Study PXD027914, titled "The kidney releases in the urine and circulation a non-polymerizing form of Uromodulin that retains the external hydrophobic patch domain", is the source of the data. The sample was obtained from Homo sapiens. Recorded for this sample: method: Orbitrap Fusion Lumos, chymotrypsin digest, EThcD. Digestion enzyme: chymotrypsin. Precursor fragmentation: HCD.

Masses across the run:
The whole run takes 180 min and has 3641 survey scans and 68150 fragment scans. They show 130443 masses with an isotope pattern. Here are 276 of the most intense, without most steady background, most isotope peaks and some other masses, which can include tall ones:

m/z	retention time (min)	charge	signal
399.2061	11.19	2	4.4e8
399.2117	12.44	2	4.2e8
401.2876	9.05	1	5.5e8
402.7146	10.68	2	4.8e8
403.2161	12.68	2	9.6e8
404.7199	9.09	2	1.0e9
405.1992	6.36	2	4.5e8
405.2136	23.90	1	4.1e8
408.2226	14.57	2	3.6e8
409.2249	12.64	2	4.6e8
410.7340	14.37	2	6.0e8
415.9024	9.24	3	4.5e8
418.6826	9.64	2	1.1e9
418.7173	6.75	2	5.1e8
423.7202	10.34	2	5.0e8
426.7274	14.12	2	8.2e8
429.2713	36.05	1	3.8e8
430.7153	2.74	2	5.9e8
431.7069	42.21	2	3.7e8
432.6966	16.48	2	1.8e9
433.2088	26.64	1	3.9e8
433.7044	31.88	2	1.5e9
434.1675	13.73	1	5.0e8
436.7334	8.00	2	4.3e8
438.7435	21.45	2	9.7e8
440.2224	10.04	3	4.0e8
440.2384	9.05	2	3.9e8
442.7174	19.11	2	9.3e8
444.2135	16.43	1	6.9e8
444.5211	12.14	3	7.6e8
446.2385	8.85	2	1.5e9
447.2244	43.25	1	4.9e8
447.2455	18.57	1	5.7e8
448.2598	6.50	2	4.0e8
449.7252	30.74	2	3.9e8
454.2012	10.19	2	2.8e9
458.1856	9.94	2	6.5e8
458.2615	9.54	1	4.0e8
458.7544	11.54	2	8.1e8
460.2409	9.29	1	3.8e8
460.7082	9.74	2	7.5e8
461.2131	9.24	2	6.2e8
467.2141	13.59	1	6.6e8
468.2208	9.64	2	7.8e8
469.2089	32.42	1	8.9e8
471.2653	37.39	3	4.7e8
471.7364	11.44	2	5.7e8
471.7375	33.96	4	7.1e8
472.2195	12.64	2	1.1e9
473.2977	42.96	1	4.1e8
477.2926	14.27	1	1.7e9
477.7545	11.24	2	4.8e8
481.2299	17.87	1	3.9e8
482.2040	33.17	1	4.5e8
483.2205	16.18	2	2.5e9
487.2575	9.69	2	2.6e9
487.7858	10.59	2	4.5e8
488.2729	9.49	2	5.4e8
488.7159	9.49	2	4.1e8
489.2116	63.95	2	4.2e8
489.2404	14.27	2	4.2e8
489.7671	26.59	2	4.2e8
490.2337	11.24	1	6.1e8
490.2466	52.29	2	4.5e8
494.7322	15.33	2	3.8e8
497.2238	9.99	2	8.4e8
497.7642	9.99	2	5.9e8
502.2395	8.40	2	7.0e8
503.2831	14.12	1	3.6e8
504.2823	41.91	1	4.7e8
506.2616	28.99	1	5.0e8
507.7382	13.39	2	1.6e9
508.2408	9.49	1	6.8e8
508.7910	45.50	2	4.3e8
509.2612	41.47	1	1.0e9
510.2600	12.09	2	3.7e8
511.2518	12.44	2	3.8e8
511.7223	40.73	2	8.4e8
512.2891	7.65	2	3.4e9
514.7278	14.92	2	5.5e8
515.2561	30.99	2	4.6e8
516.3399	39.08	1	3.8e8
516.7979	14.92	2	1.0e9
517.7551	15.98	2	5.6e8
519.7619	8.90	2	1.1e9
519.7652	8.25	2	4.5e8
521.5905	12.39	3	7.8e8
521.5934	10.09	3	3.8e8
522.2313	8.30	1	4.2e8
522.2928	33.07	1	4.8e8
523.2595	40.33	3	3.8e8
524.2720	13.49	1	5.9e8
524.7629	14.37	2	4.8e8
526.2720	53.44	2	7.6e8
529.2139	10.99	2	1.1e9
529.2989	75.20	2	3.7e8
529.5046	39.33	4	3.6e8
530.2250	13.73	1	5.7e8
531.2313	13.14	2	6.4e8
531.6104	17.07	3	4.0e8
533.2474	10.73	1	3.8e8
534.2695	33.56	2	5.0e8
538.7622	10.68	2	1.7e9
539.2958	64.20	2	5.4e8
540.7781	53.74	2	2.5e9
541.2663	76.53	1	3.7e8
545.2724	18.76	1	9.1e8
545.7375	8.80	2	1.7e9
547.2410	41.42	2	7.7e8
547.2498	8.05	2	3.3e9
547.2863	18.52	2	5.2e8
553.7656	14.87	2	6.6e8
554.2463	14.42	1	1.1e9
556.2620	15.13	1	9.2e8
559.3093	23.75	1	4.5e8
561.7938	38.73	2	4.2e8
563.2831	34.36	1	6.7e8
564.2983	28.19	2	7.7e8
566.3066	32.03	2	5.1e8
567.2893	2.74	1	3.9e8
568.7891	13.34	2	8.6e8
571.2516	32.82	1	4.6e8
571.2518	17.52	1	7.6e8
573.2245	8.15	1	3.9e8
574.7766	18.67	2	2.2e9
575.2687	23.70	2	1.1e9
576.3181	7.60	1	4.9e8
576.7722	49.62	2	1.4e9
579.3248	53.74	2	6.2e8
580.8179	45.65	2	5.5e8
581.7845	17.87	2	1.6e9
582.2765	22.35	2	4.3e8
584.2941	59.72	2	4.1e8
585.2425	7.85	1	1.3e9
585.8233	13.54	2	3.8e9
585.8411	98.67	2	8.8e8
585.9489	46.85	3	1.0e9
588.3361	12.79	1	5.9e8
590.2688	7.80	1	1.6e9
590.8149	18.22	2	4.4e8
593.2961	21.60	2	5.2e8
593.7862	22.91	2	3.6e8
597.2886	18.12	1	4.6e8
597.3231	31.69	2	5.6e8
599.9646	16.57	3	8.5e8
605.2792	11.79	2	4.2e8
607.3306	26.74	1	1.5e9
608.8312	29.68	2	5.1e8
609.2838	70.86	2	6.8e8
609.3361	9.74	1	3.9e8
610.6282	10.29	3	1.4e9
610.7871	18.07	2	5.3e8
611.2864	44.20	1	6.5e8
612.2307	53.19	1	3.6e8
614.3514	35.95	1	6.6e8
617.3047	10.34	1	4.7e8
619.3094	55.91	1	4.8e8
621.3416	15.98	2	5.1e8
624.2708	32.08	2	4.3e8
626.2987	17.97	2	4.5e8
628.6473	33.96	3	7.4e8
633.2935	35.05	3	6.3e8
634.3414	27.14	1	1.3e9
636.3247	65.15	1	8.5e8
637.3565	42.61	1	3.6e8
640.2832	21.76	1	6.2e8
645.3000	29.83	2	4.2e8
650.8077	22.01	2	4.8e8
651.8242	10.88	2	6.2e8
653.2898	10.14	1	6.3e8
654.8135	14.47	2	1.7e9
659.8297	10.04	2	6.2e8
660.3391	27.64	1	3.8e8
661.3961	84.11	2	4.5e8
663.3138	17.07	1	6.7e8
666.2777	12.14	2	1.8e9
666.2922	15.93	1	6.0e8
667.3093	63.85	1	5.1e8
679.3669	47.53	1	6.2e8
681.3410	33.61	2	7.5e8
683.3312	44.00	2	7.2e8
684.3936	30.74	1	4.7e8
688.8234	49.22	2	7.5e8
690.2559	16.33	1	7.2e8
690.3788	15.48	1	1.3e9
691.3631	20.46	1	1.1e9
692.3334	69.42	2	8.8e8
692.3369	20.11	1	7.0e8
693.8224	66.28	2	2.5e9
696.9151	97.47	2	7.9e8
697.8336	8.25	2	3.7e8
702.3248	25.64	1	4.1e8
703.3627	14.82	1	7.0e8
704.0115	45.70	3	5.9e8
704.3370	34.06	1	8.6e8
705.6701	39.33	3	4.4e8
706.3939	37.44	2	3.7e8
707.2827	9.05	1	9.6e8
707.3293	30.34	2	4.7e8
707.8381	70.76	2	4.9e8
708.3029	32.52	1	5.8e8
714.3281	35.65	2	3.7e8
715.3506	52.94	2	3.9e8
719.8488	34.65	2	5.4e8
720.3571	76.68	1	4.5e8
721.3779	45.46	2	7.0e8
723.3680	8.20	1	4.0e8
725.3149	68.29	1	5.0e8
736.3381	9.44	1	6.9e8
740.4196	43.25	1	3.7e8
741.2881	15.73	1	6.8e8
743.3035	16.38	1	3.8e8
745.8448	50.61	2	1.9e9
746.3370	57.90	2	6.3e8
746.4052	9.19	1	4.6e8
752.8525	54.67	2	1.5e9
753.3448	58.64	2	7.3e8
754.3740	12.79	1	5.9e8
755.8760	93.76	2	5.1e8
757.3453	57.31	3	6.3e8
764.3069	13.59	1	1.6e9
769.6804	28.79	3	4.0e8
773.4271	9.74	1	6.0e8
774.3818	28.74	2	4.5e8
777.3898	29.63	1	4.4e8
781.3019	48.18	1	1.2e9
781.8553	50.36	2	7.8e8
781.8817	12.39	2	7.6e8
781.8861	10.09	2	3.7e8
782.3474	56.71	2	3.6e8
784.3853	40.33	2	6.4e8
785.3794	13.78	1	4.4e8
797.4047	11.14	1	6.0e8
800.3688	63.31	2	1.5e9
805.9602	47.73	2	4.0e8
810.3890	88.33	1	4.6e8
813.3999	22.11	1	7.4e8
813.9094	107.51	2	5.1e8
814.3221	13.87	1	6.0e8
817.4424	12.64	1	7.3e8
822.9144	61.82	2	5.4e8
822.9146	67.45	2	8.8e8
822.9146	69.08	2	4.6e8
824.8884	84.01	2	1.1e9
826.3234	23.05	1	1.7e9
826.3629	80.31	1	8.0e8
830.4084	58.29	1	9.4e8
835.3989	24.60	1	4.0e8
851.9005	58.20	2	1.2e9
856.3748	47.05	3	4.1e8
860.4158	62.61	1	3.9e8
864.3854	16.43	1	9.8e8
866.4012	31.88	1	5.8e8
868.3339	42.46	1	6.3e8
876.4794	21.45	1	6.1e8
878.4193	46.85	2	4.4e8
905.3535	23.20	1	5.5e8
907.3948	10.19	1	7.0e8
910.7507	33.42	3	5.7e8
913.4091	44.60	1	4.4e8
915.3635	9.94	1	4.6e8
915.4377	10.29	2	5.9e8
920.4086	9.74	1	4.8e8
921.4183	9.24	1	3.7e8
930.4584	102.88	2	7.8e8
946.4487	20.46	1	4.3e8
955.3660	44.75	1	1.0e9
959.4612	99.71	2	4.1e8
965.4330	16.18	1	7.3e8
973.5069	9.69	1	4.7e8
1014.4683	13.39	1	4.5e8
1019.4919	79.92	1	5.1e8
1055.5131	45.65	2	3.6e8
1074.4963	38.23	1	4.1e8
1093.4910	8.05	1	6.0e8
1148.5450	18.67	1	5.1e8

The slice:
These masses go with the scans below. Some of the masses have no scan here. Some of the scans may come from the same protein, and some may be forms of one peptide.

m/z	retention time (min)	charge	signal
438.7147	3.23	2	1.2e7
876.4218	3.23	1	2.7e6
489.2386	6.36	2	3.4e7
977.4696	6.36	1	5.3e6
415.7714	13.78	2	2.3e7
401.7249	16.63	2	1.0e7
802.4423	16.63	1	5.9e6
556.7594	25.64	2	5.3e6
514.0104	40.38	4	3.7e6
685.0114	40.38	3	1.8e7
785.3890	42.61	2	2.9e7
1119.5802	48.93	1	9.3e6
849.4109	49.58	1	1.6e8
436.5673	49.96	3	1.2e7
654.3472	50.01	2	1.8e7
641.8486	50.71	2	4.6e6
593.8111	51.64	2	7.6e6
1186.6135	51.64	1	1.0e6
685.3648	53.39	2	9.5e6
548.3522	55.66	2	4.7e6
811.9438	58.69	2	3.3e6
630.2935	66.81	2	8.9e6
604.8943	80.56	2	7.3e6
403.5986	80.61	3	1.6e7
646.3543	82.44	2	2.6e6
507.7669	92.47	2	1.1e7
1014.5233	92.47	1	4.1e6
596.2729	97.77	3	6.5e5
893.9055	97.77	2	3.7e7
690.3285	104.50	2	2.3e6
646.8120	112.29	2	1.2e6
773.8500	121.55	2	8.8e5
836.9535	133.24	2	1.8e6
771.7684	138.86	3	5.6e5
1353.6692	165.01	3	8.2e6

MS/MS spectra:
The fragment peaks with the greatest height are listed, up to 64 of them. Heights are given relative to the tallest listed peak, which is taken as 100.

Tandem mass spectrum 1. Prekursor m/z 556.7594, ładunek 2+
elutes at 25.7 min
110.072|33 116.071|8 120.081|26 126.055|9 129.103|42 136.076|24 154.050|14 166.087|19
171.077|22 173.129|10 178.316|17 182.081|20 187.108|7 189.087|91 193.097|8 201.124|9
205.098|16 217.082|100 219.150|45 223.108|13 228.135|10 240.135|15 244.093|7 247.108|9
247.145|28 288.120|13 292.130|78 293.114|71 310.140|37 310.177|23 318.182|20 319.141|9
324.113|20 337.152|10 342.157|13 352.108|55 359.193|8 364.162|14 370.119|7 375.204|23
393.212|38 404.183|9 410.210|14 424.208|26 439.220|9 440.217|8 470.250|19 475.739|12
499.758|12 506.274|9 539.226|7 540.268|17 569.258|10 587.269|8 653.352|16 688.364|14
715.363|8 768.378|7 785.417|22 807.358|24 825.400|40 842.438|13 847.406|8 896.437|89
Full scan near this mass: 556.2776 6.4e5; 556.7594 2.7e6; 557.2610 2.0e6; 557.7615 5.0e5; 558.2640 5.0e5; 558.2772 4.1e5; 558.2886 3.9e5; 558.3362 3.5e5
Fragment ions: 136.076 imm(Y), 182.081 y1, 189.087 a2, 217.082 b2, 244.093 int AGD, 288.120 b3, 310.177 y2, 359.193 int TEK, 439.220 y3, 540.268 y4, 653.352 y5, 768.378 y6, 825.400 y7, 896.437 y8
Peptide candidates:
- SEAGDLTEKY	99%
Source protein: Beta-galactosidase (GLB1, P16278)

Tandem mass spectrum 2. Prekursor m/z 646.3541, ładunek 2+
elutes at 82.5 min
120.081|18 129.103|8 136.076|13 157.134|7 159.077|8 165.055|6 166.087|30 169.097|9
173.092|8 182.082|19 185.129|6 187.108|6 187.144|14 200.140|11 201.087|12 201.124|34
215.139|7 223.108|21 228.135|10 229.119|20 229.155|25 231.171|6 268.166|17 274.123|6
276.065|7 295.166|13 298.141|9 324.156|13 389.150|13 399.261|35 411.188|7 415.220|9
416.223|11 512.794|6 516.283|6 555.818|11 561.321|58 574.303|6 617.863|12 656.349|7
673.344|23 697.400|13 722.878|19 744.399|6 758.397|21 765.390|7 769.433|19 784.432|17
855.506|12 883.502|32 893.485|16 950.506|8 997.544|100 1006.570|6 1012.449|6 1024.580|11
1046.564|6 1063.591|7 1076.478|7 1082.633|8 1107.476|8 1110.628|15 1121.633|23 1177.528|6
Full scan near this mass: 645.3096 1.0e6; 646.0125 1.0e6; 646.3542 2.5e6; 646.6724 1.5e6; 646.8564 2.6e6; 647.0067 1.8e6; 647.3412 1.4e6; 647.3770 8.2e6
Fragment ions: 136.076 imm(Y), 182.082 y1, 201.124 a2, 229.119 b2, 295.166 y2, 555.818 b11++, 697.400 b7, 784.432 b8, 855.506 a9, 883.502 b9, 950.506 y9, 997.544 b10, 1046.564 y10-NH3, 1063.591 y10, 1082.633 a11, 1110.628 b11
Peptide candidates:
- DILARGASVNLY	99%
Source protein: Beta-galactosidase (GLB1, P16278)

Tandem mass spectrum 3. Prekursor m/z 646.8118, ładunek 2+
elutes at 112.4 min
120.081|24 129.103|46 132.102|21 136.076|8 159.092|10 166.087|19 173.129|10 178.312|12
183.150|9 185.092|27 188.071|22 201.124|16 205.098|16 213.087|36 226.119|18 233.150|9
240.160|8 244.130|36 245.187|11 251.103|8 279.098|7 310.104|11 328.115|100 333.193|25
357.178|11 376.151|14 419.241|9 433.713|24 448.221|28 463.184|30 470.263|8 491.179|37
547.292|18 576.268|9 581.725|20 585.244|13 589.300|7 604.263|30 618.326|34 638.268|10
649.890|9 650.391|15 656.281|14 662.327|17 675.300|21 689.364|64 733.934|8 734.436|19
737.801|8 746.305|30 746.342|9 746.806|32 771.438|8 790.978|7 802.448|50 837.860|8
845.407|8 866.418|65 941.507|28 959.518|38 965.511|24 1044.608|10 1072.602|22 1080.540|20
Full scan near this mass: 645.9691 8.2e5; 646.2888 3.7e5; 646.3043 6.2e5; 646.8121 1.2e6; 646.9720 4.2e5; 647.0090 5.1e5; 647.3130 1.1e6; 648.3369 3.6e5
Fragment ions: 136.076 imm(Y), 159.092 imm(W), 185.092 a2, 205.098 y1, 213.087 b2, 244.130 int DK, 251.103 int DY-CO, 279.098 int DY, 310.104 b3-H2O, 328.115 b3, 333.193 y2, 357.178 int AAVD, 376.151 int PDY, 448.221 y3, 463.184 a4, 491.179 b4, 547.292 y4, 576.268 a5, 589.300 y10++, 604.263 b5, 618.326 y5, 675.300 b6, 689.364 y6, 746.342 b7, 802.448 y7, 845.407 b8, 965.511 y8, 1080.540 y9
Peptide candidates:
- DPDYLAAVDKW	99%
Source protein: Beta-galactosidase (GLB1, P16278)

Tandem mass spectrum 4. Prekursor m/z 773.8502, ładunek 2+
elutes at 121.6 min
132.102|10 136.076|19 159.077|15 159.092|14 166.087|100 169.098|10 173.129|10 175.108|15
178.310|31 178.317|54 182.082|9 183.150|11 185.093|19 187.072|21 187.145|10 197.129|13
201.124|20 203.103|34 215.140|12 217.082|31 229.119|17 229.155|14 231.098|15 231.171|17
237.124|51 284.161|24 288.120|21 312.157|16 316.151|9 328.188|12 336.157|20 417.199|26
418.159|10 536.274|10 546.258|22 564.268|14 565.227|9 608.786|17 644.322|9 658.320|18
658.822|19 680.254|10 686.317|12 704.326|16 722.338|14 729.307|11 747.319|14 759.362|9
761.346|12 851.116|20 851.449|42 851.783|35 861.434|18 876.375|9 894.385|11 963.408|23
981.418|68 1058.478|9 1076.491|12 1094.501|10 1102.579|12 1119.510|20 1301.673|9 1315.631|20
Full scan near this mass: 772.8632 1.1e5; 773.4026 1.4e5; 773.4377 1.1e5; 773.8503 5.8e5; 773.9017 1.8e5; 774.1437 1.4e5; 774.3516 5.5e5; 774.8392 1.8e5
Fragment ions: 166.087 y1, 175.108 a2, 185.093 b2-H2O, 203.103 b2, 237.124 y2, 284.161 b3-H2O, 288.120 int TDA, 316.151 int TVD, 417.199 b4, 536.274 a5, 546.258 b5-H2O, 564.268 b5, 704.326 b7-H2O, 722.338 b7, 761.346 b8-H2O, 963.408 b10-H2O, 981.418 b10, 1076.491 b11-H2O, 1094.501 b11
Peptide candidates:
- TTVDFGTGSN[Deamidated]ITDAF	95%
Source protein: Beta-galactosidase (GLB1, P16278)

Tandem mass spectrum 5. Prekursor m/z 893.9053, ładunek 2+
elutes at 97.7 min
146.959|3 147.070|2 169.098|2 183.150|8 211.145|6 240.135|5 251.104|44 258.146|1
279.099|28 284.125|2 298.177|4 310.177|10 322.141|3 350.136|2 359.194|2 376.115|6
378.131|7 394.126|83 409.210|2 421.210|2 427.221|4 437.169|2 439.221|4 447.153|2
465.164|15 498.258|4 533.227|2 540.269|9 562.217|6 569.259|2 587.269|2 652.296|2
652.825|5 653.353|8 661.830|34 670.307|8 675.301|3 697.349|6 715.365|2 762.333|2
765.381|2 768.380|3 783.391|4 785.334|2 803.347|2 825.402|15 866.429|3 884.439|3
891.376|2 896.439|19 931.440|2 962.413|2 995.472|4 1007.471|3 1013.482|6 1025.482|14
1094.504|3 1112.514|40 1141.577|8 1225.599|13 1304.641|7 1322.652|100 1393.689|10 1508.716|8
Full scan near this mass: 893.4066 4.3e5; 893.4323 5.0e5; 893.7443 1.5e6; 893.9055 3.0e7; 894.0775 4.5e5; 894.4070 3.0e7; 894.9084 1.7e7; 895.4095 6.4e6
Compared with scan 1, this peptide measures about 674.29 Da heavier. Recurring here: scan 1's y2, y3, y4, y5, y6, y7 and y8. Shifted by that mass: scan 1's b2 to 891.376 (b8 here), b3 to 962.413 (b9 here).
Fragment ions: 169.098 int AP, 183.150 int PL-CO, 211.145 int PL, 240.135 int EK-H2O, 251.104 a2, 258.146 int EK, 279.099 b2, 284.125 int DAP, 298.177 int PLS, 310.177 y2, 350.136 int YDA, 359.194 int TEK, 376.115 b3-H2O, 394.126 b3, 421.210 y3-H2O, 427.221 int PLSE, 437.169 a4, 439.221 y3, 447.153 b4-H2O, 465.164 b4, 498.258 int PLSEA, 540.269 y4, 562.217 b5, 652.825 y12-H2O++, 653.353 y5, 661.830 y12++, 675.301 b6, 697.349 y13++, 762.333 b7, 768.380 y6, 825.402 y7, 891.376 b8, 896.439 y8, 962.413 b9, 1007.471 y9-H2O, 1025.482 y9, 1094.504 y10-H2O, 1112.514 y10, 1225.599 y11, 1304.641 y12-H2O, 1322.652 y12, 1393.689 y13, 1508.716 y14
Peptide candidates:
- DYDAPLSEAGDLTEKY	99%
Source protein: Beta-galactosidase (GLB1, P16278)

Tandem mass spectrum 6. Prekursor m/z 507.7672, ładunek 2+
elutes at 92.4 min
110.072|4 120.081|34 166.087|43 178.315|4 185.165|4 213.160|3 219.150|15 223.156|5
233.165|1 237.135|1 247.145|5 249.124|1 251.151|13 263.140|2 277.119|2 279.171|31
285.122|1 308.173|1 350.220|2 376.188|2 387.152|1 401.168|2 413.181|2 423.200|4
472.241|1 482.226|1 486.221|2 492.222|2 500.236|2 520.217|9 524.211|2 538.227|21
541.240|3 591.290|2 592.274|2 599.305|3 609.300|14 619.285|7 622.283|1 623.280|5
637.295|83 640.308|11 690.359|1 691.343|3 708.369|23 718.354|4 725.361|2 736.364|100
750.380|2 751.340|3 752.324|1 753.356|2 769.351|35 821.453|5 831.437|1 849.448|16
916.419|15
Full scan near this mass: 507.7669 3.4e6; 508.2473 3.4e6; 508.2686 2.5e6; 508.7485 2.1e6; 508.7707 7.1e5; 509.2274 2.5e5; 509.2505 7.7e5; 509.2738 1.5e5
Fragment ions: 110.072 imm(H), 120.081 imm(F), 166.087 y1, 185.165 int VL-CO, 213.160 int VL, 223.156 a2, 251.151 b2, 279.171 y2, 308.173 b3, 387.152 int GDDV, 401.168 int LGDD, 423.200 b4, 520.217 b5-H2O, 538.227 b5, 609.300 a6, 619.285 b6-H2O, 637.295 b6, 708.369 a7, 718.354 b7-H2O, 736.364 b7, 821.453 a8, 831.437 b8-H2O, 849.448 b8
Peptide candidates:
- HLGDDVVLF	99%
Source protein: Beta-galactosidase (GLB1, P16278)

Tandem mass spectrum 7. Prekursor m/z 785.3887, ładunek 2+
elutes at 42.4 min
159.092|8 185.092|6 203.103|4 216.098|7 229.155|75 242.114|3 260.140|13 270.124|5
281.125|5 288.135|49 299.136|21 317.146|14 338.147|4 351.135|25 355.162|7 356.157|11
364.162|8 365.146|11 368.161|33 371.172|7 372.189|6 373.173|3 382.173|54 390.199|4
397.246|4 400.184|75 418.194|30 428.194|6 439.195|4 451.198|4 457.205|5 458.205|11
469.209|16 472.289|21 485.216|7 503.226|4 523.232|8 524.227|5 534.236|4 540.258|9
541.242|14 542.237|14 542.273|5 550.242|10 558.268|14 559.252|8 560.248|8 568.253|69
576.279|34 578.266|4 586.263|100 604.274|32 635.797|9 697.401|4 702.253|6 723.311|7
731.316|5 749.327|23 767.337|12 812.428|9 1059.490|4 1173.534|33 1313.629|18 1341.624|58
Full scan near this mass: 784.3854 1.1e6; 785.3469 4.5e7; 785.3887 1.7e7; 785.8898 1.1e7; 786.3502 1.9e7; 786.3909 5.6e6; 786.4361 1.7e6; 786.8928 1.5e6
Fragment ions: 229.155 y2, 281.125 int SNP-H2O, 299.136 int SNP, 397.246 y4, 472.289 b4, 578.266 b10-H2O++, 635.797 b11++, 697.401 b6, 702.253 int PQDC[Carbamidomethyl]SN, 812.428 b7, 1059.490 b9, 1173.534 b10, 1313.629 a12, 1341.624 b12
Peptide candidates:
- RTTLPQDC[Carbamidomethyl]SNPAPL	99%
Source protein: Beta-galactosidase (GLB1, P16278)

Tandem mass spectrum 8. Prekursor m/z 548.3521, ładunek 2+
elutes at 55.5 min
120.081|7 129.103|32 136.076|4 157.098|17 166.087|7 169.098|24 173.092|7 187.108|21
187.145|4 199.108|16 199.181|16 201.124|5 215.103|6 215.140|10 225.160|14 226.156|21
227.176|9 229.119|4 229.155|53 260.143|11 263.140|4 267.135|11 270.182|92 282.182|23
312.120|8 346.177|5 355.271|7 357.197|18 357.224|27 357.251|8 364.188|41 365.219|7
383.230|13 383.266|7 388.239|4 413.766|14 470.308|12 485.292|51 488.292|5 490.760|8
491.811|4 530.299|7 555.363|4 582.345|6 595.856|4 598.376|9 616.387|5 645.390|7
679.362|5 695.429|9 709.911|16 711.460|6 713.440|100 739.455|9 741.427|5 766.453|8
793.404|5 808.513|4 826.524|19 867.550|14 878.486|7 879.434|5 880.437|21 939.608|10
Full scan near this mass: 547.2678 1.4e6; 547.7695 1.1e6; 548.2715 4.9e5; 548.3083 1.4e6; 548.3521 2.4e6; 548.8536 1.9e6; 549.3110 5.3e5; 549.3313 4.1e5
Fragment ions: 129.103 a2, 157.098 b2, 199.181 int LL-CO, 226.156 int PK, 227.176 int LL, 229.155 y2, 260.143 int KM, 270.182 b3, 355.271 a4, 357.197 int PKM, 357.224 y6++, 357.251 y3, 383.266 b4, 388.239 int KMK, 413.766 y7++, 470.308 y8++, 485.292 int PKMK, 488.292 y4, 582.345 int PKMKP, 616.387 y5, 711.460 a7, 713.440 y6, 739.455 b7, 826.524 y7, 867.550 b8, 939.608 y8
Peptide candidates:
- GVLLPKMKPL	99%
Source protein: Beta-galactosidase (GLB1, P16278)

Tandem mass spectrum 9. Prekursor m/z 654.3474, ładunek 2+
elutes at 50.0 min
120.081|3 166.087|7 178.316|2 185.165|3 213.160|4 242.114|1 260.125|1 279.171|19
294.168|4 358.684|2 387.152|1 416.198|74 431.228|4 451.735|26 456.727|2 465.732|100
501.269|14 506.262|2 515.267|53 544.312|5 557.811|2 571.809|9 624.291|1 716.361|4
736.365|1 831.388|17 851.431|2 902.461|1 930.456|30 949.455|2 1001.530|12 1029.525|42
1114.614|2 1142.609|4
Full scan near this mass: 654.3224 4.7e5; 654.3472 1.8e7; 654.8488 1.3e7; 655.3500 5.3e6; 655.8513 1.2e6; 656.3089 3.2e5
Relative to scan 6, this peptide measures about 293.16 Da heavier. Shared peaks include scan 6's y1 and y2. Moved by the same mass: that scan's b2 to 544.312 (b4 here), b4 to 716.361 (b6 here), b5 to 831.388 (b7 here), b6 to 930.456 (b8 here), b7 to 1029.525 (b9 here).
Fragment ions: 120.081 imm(F), 166.087 y1, 185.165 int VL-CO, 213.160 int VL, 279.171 y2, 294.168 b2, 358.684 b6++, 387.152 int GDDV, 416.198 b7++, 431.228 b3, 456.727 b8-H2O++, 465.732 b8++, 506.262 b9-H2O++, 515.267 b9++, 544.312 b4, 571.809 b10++, 716.361 b6, 831.388 b7, 902.461 a8, 930.456 b8, 1001.530 a9, 1029.525 b9, 1114.614 a10, 1142.609 b10
Peptide candidates:
- RHHLGDDVVLF	99%
Source protein: Beta-galactosidase (GLB1, P16278)

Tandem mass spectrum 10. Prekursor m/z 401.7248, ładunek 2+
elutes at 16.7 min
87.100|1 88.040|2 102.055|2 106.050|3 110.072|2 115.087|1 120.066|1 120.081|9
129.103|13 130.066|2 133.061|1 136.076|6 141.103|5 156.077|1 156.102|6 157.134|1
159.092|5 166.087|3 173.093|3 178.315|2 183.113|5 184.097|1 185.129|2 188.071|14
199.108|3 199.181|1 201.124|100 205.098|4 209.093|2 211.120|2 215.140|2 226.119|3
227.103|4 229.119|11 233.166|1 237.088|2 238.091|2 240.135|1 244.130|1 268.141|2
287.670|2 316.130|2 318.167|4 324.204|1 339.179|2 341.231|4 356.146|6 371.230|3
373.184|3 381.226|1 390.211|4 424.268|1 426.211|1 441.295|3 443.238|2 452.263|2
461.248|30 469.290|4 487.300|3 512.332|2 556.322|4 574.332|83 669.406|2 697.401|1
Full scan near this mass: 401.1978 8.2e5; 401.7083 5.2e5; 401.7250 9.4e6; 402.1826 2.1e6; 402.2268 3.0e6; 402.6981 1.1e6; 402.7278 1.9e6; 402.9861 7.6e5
Compared with scan 2, the neutral mass is about 489.26 Da lighter. Recurring here: scan 2's b2 and b7. Shifted by that mass: scan 2's y9 to 461.248 (y5 here), y10 to 574.332 (y6 here).
Fragment ions: 88.040 a1, 106.050 y1, 157.134 int LA-CO, 185.129 int LA, 201.124 a2, 229.119 b2, 287.670 y6++, 341.231 int LAR, 373.184 y4-NH3, 390.211 y4, 443.238 y5-H2O, 461.248 y5, 556.322 y6-H2O, 574.332 y6, 669.406 y7-H2O, 697.401 b7
Peptide candidates:
- DILARGAS	95%
Source protein: Beta-galactosidase (GLB1, P16278)

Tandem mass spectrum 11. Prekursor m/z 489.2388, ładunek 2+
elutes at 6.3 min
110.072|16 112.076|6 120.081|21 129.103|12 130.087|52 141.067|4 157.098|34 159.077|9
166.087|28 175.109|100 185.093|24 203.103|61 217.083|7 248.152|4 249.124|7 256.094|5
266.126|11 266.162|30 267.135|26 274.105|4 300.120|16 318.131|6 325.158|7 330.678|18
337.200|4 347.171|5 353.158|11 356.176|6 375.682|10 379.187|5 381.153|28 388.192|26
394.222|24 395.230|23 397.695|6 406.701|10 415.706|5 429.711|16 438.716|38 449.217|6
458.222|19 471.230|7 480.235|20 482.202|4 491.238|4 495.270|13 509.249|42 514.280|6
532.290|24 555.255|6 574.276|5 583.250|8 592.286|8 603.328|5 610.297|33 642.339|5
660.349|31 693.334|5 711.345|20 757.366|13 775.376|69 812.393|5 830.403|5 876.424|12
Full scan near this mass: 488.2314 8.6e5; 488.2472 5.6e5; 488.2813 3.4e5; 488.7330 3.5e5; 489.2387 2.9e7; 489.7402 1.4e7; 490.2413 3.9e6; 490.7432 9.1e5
Fragment ions: 110.072 imm(H), 120.081 imm(F), 166.087 y1, 175.109 a2, 185.093 b2-H2O, 203.103 b2, 217.083 int TD, 249.124 y2-H2O, 256.094 int TDG-H2O, 266.126 int GAH, 266.162 int HK, 267.135 y2, 274.105 int TDG, 300.120 b3-H2O, 318.131 b3, 330.678 y6++, 337.200 int AHK, 347.171 b7-H2O++, 356.176 b7++, 379.187 y7-H2O++, 381.153 int DGAH, 388.192 y7++, 394.222 int GAHK, 395.230 y3, 397.695 b8-H2O++, 406.701 b8++, 429.711 y8-H2O++, 438.716 y8++, 480.235 precursor-H2O++, 514.280 y4-H2O, 532.290 y4, 555.255 a6, 583.250 b6, 603.328 y5, 642.339 y6-H2O, 660.349 y6, 693.334 b7-H2O, 711.345 b7, 757.366 y7-H2O, 775.376 y7, 812.393 b8, 876.424 y8
Peptide candidates:
- TTDGAHKTF	99%
Source protein: Beta-galactosidase (GLB1, P16278)

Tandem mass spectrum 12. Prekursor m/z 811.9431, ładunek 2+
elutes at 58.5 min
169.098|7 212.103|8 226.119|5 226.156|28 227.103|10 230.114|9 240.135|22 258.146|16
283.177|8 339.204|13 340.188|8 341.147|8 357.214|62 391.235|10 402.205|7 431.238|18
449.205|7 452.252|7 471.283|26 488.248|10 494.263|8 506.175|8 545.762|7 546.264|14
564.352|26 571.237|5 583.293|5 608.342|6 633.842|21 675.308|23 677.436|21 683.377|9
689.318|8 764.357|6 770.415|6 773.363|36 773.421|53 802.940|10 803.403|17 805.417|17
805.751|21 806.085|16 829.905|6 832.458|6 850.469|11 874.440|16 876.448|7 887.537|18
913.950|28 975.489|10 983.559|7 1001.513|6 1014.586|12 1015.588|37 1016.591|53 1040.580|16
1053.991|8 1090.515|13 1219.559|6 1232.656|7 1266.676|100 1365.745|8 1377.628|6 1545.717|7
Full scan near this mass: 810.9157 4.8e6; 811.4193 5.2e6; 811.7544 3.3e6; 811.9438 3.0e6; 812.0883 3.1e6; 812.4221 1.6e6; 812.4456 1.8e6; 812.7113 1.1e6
Fragment ions: 240.135 b2-H2O, 258.146 b2, 339.204 b3-H2O, 340.188 b3-NH3, 357.214 b3, 391.235 y3, 494.263 int PEGPI, 608.342 int PPSTPK, 633.842 y12++, 683.377 y13++, 773.421 y7, 802.940 precursor-H2O++, 832.458 b8-H2O, 850.469 b8, 983.559 y9, 1040.580 y10, 1232.656 b12, 1266.676 y12, 1365.745 y13
Peptide candidates:
- EKVPEGPIPPSTPKF	90%
Source protein: Beta-galactosidase (GLB1, P16278)

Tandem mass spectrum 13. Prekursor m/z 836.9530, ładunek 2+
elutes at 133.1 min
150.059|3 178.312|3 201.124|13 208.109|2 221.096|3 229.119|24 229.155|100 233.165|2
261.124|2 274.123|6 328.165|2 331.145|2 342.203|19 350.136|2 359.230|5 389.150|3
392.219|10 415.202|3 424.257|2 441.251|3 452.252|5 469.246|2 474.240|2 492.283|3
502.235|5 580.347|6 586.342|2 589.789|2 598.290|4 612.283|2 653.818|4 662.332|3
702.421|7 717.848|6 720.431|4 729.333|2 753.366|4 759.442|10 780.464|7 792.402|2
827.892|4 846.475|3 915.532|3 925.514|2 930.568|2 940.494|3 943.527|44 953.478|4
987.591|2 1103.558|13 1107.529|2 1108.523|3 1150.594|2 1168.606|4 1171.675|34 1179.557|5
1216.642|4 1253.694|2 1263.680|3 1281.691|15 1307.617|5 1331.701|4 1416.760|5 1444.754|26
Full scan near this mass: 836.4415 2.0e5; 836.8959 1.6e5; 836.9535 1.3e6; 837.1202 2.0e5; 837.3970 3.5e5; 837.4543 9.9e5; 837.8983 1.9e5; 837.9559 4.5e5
Fragment ions: 201.124 a2, 229.119 b2, 229.155 y2, 261.124 int YP, 274.123 int LC[Carbamidomethyl], 342.203 b3, 392.219 y3, 452.252 int PSGPI, 474.240 a4, 492.283 int KSLY, 502.235 b4, 580.347 int PSGPIK, 586.342 y11++, 702.421 y6-H2O, 720.431 y6, 930.568 y8, 953.478 b9, 987.591 y9, 1150.594 b11-H2O, 1168.606 b11, 1171.675 y11, 1253.694 a12, 1263.680 b12-H2O, 1281.691 b12, 1331.701 y12, 1416.760 a13, 1444.754 b13
Peptide candidates:
- DILC[Carbamidomethyl]PSGPIKSLYPL	99%
Source protein: Beta-galactosidase (GLB1, P16278)

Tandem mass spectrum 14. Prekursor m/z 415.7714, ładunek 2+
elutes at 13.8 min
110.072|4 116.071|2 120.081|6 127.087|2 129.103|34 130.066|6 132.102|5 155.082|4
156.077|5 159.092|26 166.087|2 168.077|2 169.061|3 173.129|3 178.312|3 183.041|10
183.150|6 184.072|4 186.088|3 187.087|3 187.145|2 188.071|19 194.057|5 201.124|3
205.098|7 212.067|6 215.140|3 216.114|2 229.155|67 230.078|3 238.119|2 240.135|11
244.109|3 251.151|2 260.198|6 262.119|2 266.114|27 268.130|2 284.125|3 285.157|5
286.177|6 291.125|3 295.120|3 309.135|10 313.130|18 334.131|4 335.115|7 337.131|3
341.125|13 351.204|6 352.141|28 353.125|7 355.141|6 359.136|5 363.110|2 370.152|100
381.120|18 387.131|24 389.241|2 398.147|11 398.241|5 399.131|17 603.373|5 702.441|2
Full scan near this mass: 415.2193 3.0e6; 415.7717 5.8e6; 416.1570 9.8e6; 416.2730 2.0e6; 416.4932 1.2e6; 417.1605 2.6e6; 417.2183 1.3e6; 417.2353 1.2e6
Fragment ions: 132.102 y1, 260.198 y2, 286.177 b5++, 389.241 y3, 603.373 y5, 702.441 y6
Peptide candidates:
- KVTLEKL	60%
Source protein: Beta-galactosidase (GLB1, P16278), if the peptide is right

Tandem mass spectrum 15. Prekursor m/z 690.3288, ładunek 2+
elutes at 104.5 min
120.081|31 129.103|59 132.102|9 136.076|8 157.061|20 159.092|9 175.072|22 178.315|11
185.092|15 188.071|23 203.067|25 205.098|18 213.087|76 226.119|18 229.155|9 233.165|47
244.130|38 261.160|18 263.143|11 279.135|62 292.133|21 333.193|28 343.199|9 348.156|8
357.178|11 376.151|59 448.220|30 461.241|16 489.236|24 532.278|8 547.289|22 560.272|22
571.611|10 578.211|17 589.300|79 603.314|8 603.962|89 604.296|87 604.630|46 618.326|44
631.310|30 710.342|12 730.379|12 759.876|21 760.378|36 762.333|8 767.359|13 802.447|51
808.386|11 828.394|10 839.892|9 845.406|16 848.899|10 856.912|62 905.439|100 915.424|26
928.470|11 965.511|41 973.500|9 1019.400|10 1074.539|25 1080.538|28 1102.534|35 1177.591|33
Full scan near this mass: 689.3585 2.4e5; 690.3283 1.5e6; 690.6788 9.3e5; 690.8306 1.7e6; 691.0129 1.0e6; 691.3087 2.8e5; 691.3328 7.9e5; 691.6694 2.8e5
Against scan 3, this peptide measures about 87.03 Da heavier. The peaks in common include scan 3's y2, y3, y4, y5, y7, y8, y9 and y10++. Moved by the same mass: scan 3's b4 to 578.211 (b5 here), b6 to 762.333 (b7 here).
Fragment ions: 136.076 imm(Y), 159.092 imm(W), 175.072 a2, 203.067 b2, 205.098 y1, 333.193 y2, 343.199 int VDK, 357.178 int AAVD, 376.151 int PDY, 448.220 y3, 489.236 int PDYL, 547.289 y4, 560.272 int PDYLA, 578.211 b5, 589.300 y10++, 618.326 y5, 631.310 int PDYLAA, 762.333 b7, 802.447 y7, 965.511 y8, 1080.538 y9, 1177.591 y10
Peptide candidates:
- SDPDYLAAVDKW	99%
Source protein: Beta-galactosidase (GLB1, P16278)

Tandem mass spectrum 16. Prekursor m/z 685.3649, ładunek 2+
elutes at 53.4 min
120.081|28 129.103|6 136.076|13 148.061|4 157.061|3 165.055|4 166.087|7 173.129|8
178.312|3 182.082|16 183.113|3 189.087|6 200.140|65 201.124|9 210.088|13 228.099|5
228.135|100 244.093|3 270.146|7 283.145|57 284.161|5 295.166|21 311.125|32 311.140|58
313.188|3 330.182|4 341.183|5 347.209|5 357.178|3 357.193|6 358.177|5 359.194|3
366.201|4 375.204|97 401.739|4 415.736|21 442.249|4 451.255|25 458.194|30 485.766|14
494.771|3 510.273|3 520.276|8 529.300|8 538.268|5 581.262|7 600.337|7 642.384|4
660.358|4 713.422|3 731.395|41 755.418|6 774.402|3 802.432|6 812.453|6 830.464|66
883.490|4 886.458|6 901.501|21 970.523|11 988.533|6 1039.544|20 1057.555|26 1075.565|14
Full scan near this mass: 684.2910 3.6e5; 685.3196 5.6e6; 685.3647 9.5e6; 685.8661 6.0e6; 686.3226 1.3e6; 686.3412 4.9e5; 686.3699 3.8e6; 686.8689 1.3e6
Fragment ions: 136.076 imm(Y), 182.082 y1, 189.087 b2, 284.161 b3-H2O, 295.166 y2, 341.183 int KTE-H2O, 357.193 b7-H2O++, 359.194 int KTE, 366.201 b7++, 415.736 b8++, 442.249 b9-H2O++, 451.255 b9++, 485.766 b10-H2O++, 494.771 b10++, 660.358 b6, 731.395 b7, 812.453 b8-H2O, 830.464 b8, 883.490 b9-H2O, 901.501 b9, 970.523 b10-H2O, 988.533 b10, 1057.555 b11-H2O, 1075.565 b11
Peptide candidates:
- STIKTEAVASSLY	99%
Source protein: Beta-galactosidase (GLB1, P16278)

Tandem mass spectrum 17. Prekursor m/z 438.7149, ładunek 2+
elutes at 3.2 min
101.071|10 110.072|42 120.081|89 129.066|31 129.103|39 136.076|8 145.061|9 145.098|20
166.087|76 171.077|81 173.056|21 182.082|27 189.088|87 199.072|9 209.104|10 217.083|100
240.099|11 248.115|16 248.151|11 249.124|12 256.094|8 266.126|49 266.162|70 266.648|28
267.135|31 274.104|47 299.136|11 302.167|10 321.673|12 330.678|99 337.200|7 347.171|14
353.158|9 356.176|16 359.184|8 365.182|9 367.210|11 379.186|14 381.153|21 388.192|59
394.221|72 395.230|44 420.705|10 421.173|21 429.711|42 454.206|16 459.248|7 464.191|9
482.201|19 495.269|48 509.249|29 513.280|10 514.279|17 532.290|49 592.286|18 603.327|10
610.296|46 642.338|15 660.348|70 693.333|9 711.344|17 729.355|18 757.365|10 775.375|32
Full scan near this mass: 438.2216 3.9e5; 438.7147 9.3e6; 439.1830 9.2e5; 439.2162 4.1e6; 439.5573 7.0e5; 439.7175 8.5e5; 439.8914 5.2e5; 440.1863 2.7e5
Compared with scan 11, the neutral mass is about 101.05 Da lighter. Shared peaks include scan 11's y2, y3, y4, y5, y6, y6++, y7 and y7++. Shifted by that mass, divided by the ion's charge: scan 11's b3 to 217.083 (b2 here), b6 to 482.201 (b5 here), b7 to 610.296 (b6 here), b8 to 711.344 (b7 here), b8++ to 356.176 (b7++ here).
Fragment ions: 101.071 int GA-CO, 110.072 imm(H), 120.081 imm(F), 129.066 int GA, 145.061 int DG-CO, 166.087 y1, 173.056 int DG, 189.088 a2, 199.072 b2-H2O, 209.104 int AH, 217.083 b2, 249.124 y2-H2O, 256.094 b3-H2O, 266.126 int GAH, 266.162 int HK, 266.648 y4++, 267.135 y2, 274.104 b3, 302.167 y5++, 321.673 y6-H2O++, 330.678 y6++, 337.200 int AHK, 347.171 b7-H2O++, 356.176 b7++, 367.210 int HKT, 379.186 y7-H2O++, 381.153 int DGAH, 388.192 y7++, 394.221 int GAHK, 395.230 y3, 429.711 precursor-H2O++, 454.206 a5, 464.191 b5-H2O, 482.201 b5, 514.279 y4-H2O, 532.290 y4, 592.286 b6-H2O, 603.327 y5, 610.296 b6, 642.338 y6-H2O, 660.348 y6, 693.333 b7-H2O, 711.344 b7, 757.365 y7-H2O, 775.375 y7
Peptide candidates:
- TDGAHKTF	99%
Source protein: Beta-galactosidase (GLB1, P16278)

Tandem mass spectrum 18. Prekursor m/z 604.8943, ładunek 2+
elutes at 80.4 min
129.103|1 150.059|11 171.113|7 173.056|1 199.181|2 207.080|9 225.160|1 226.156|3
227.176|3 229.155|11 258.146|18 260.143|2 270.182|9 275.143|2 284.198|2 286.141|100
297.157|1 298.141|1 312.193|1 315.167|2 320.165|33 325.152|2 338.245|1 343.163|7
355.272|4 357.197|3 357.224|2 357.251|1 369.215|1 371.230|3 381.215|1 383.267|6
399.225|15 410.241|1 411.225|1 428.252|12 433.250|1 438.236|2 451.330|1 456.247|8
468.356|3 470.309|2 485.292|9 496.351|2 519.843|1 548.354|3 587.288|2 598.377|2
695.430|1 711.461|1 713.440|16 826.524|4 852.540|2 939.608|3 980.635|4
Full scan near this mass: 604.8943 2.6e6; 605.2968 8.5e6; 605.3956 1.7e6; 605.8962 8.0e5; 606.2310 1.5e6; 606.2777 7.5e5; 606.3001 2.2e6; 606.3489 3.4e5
Compared with scan 8, the neutral mass is about 113.08 Da heavier. Recurring here: that scan's y2, y3, y6, y6++, y7, y8 and y8++. Moved by the same mass: scan 8's b2 to 270.182 (b3 here), b3 to 383.267 (b4 here), b4 to 496.351 (b5 here), b7 to 852.540 (b8 here), b8 to 980.635 (b9 here).
Fragment ions: 171.113 b2, 229.155 y2, 270.182 b3, 355.272 a4, 357.197 int PKM, 357.224 y6++, 357.251 y3, 383.267 b4, 468.356 a5, 470.309 y8++, 485.292 int PKMK, 496.351 b5, 519.843 y9++, 548.354 y10++, 713.440 y6, 826.524 y7, 852.540 b8, 939.608 y8, 980.635 b9
Peptide candidates:
- LGVLLPKMKPL	99%
Source protein: Beta-galactosidase (GLB1, P16278)

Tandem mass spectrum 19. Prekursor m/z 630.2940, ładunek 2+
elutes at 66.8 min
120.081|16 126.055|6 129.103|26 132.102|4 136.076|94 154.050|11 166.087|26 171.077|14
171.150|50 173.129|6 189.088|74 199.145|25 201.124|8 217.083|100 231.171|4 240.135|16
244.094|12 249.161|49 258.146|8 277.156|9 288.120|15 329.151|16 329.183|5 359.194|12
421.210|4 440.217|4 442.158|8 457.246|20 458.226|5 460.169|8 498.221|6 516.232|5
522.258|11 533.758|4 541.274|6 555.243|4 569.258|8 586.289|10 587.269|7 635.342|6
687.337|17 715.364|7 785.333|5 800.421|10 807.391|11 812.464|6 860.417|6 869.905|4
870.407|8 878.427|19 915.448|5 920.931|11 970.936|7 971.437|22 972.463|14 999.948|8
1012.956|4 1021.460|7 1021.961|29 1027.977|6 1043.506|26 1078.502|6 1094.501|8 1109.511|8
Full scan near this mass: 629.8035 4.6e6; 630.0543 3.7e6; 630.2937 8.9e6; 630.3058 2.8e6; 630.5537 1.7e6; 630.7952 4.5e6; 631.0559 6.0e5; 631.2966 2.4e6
Compared with scan 1, this peptide measures about 147.07 Da heavier. Recurring here: that scan's b2 and b3. Shifted by that mass: that scan's y1 to 329.151 (y2 here), y2 to 457.246 (y3 here), y3 to 586.289 (y4 here), y4 to 687.337 (y5 here), y5 to 800.421 (y6 here).
Fragment ions: 120.081 imm(F), 136.076 imm(Y), 166.087 y1, 189.088 a2, 217.083 b2, 240.135 int EK-H2O, 244.094 int AGD, 258.146 int EK, 288.120 b3, 329.151 y2, 359.194 int TEK, 421.210 int EKY, 440.217 y3-NH3, 442.158 b5-H2O, 457.246 y3, 458.226 y7++, 460.169 b5, 522.258 y9++, 555.243 b6-H2O, 569.258 y4-NH3, 586.289 y4, 687.337 y5, 785.333 b8-H2O, 800.421 y6, 915.448 y7, 972.463 y8, 1043.506 y9, 1094.501 b10
Peptide candidates:
- SEAGDLTEKYF	99%
Source protein: Beta-galactosidase (GLB1, P16278)

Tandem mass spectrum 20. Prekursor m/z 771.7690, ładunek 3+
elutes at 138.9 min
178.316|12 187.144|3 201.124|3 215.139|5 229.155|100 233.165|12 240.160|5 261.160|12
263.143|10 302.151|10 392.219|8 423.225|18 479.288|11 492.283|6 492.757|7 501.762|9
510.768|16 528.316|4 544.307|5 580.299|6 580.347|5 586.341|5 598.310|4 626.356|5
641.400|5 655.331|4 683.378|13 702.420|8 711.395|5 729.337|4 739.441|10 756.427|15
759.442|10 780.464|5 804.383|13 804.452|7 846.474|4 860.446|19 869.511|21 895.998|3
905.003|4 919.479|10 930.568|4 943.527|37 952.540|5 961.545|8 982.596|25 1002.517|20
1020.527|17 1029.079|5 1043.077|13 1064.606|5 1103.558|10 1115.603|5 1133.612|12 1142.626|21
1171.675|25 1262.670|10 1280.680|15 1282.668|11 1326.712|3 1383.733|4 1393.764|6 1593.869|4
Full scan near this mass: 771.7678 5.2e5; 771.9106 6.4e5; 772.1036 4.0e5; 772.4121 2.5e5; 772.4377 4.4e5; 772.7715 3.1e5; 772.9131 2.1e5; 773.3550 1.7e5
Compared with scan 13, this peptide measures about 640.39 Da heavier. Recurring here: scan 13's y2, y3, y8, y11 and y11++. Moved by the same mass: scan 13's b2 to 869.511 (b9 here), b3 to 982.596 (b10 here), b4 to 1142.626 (b11 here), b9 to 1593.869 (b16 here).
Fragment ions: 201.124 int TV, 229.155 y2, 392.219 y3, 492.283 int KSLY, 528.316 b6, 580.347 int PSGPIK, 586.341 y11++, 641.400 b7, 702.420 y6-H2O, 756.427 b8, 869.511 b9, 895.998 b18-H2O++, 905.003 b18++, 930.568 y8, 952.540 b19-H2O++, 961.545 b19++, 982.596 b10, 1043.077 b20++, 1142.626 b11, 1171.675 y11, 1326.712 b13, 1383.733 b14, 1593.869 b16
Peptide candidates:
- KTVGAALDILC[Carbamidomethyl]PSGPIKSLYPL	99%
Source protein: Beta-galactosidase (GLB1, P16278)

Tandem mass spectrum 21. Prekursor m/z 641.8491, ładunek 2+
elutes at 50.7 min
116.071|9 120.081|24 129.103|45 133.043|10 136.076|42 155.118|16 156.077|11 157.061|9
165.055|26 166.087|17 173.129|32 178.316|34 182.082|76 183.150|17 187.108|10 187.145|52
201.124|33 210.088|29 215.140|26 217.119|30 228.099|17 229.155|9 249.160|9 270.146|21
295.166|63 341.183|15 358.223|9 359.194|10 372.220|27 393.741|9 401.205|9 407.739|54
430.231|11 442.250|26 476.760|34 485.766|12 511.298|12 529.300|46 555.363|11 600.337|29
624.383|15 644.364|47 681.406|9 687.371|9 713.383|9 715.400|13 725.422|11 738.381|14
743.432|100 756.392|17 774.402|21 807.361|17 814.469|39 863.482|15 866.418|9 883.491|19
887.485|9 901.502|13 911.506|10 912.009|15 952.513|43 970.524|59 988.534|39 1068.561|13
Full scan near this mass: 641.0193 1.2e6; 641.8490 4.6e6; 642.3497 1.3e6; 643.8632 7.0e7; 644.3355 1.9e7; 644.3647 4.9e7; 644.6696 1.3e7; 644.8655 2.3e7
Against scan 16, this peptide measures about 87.03 Da lighter. Recurring here: scan 16's y1 and y2. Shifted by that mass, divided by the ion's charge: that scan's b7 to 644.364 (b6 here), b8 to 743.432 (b7 here), b8++ to 372.220 (b7++ here), b9 to 814.469 (b8 here), b9++ to 407.739 (b8++ here).
Fragment ions: 136.076 imm(Y), 173.129 int SL-CO, 182.082 y1, 187.145 a2, 201.124 int SL, 215.140 b2, 295.166 y2, 341.183 int KTE-H2O, 359.194 int KTE, 372.220 b7++, 401.205 int TEAV, 407.739 b8++, 430.231 int KTEA, 442.250 b9-H2O++, 485.766 b10-H2O++, 644.364 b6, 725.422 b7-H2O, 743.432 b7, 814.469 b8, 883.491 b9-H2O, 901.502 b9, 970.524 b10-H2O, 988.534 b10, 1068.561 y10
Peptide candidates:
- TIKTEAVASSLY	99%
Source protein: Beta-galactosidase (GLB1, P16278)

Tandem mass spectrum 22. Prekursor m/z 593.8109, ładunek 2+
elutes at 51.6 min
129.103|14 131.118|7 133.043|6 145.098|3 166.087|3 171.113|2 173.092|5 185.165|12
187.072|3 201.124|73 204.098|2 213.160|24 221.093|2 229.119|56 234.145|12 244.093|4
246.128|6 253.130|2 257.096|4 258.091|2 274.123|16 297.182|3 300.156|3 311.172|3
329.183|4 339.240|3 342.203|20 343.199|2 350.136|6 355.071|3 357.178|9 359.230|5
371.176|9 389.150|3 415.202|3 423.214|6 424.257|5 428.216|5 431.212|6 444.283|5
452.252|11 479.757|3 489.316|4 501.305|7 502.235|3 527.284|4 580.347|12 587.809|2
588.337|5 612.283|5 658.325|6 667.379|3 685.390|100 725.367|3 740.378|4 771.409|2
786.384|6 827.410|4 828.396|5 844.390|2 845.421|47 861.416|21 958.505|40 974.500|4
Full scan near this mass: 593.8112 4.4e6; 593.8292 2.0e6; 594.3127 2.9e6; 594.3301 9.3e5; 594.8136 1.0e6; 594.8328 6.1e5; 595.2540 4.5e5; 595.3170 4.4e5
Against scan 13, this peptide measures about 486.28 Da lighter. Recurring here: that scan's b2, b3 and b4. Shifted by that mass, divided by the ion's charge: scan 13's y6 to 234.145 (y2 here), y8 to 444.283 (y4 here), y9 to 501.305 (y5 here), y11 to 685.390 (y7 here), y11++ to 343.199 (y7++ here).
Fragment ions: 133.043 imm(C(cam)), 201.124 a2, 229.119 b2, 234.145 y2, 246.128 int LC[Carbamidomethyl]-CO, 258.091 int C[Carbamidomethyl]P, 274.123 int LC[Carbamidomethyl], 339.240 int PIK, 342.203 b3, 343.199 y7++, 371.176 int LC[Carbamidomethyl]P, 423.214 y8++, 444.283 y4, 452.252 int PSGPI, 479.757 y9++, 501.305 y5, 502.235 b4, 580.347 int PSGPIK, 588.337 y6, 667.379 y7-H2O, 685.390 y7, 827.410 y8-H2O, 828.396 y8-NH3, 845.421 y8, 958.505 y9
Peptide candidates:
- DILC[Carbamidomethyl]PSGPIKS	99%
Source protein: Beta-galactosidase (GLB1, P16278)

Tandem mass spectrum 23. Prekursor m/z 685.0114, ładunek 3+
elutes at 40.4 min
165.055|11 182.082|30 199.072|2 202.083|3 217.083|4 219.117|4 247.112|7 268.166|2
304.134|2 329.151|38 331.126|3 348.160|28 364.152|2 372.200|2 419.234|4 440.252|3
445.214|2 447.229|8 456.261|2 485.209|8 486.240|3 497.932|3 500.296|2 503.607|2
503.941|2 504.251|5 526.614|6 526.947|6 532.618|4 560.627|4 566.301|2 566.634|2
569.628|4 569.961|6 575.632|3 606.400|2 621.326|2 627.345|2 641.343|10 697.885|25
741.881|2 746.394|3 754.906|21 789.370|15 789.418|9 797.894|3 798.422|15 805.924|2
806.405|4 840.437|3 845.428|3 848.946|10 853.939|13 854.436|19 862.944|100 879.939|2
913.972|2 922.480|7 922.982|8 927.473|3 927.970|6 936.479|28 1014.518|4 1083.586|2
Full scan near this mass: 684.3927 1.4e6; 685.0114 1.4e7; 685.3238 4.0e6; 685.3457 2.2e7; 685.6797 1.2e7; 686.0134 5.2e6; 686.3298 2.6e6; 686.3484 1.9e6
Fragment ions: 182.082 y1, 199.072 b2-NH3, 202.083 int NS, 217.083 int SE, 268.166 int GPL, 329.151 y2, 331.126 int NSE, 364.152 int SEF, 372.200 b3, 500.296 b4, 606.400 int PKGPLI, 641.343 b11++, 697.885 b12++, 746.394 b13-NH3++, 754.906 b13++, 789.370 b6, 789.418 b14-H2O++, 798.422 b14++, 853.939 b15-H2O++, 854.436 b15-NH3++, 862.944 b15++, 927.473 b16-H2O++, 927.970 b16-NH3++, 936.479 b16++, 1014.518 b8
Peptide candidates:
- SQRKC[Carbamidomethyl]EPKGPLINSEFY	99%
Source protein: Beta-galactosidase (GLB1, P16278)

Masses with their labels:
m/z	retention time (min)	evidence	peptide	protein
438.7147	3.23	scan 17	TDGAHKTF	GLB1
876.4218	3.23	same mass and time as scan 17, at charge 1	TDGAHKTF	GLB1
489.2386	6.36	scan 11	TTDGAHKTF	GLB1
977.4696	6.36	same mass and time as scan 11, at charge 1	TTDGAHKTF	GLB1
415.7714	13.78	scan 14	KVTLEKL (uncertain)	GLB1, if the peptide is right
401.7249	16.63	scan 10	DILARGAS	GLB1
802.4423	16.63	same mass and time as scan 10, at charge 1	DILARGAS	GLB1
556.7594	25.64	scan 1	SEAGDLTEKY	GLB1
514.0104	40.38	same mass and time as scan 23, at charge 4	SQRKC[Carbamidomethyl]EPKGPLINSEFY	GLB1
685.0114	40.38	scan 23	SQRKC[Carbamidomethyl]EPKGPLINSEFY	GLB1
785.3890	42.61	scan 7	RTTLPQDC[Carbamidomethyl]SNPAPL	GLB1
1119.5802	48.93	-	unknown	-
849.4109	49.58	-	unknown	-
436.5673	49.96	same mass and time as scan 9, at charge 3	RHHLGDDVVLF	GLB1
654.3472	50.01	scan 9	RHHLGDDVVLF	GLB1
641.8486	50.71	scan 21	TIKTEAVASSLY	GLB1
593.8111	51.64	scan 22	DILC[Carbamidomethyl]PSGPIKS	GLB1
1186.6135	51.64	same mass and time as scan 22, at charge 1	DILC[Carbamidomethyl]PSGPIKS	GLB1
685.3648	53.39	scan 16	STIKTEAVASSLY	GLB1
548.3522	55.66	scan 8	GVLLPKMKPL	GLB1
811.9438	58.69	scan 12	EKVPEGPIPPSTPKF	GLB1
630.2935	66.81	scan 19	SEAGDLTEKYF	GLB1
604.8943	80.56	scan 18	LGVLLPKMKPL	GLB1
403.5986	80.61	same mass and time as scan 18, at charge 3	LGVLLPKMKPL	GLB1
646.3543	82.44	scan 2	DILARGASVNLY	GLB1
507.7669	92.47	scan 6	HLGDDVVLF	GLB1
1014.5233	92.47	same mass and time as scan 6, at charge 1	HLGDDVVLF	GLB1
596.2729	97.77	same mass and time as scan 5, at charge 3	DYDAPLSEAGDLTEKY	GLB1
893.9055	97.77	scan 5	DYDAPLSEAGDLTEKY	GLB1
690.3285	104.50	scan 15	SDPDYLAAVDKW	GLB1
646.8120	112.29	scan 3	DPDYLAAVDKW	GLB1
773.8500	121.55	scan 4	TTVDFGTGSN[Deamidated]ITDAF	GLB1
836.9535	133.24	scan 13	DILC[Carbamidomethyl]PSGPIKSLYPL	GLB1
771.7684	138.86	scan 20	KTVGAALDILC[Carbamidomethyl]PSGPIKSLYPL	GLB1
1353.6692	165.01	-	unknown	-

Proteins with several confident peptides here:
- Scans 1, 2, 3, 4, 5, 6, 7, 8, 9, 10, 11, 12, 13, 15, 16, 17, 18, 19, 20, 21, 22 and 23: 22 peptides of Beta-galactosidase (GLB1, P16278). These scans cover residues 150-172, 208-227, 238-252, 254-270, 282-306, 332-348, 358-372, 383-404 and 419-432 of its 677 residues. Scan 14 may belong here too.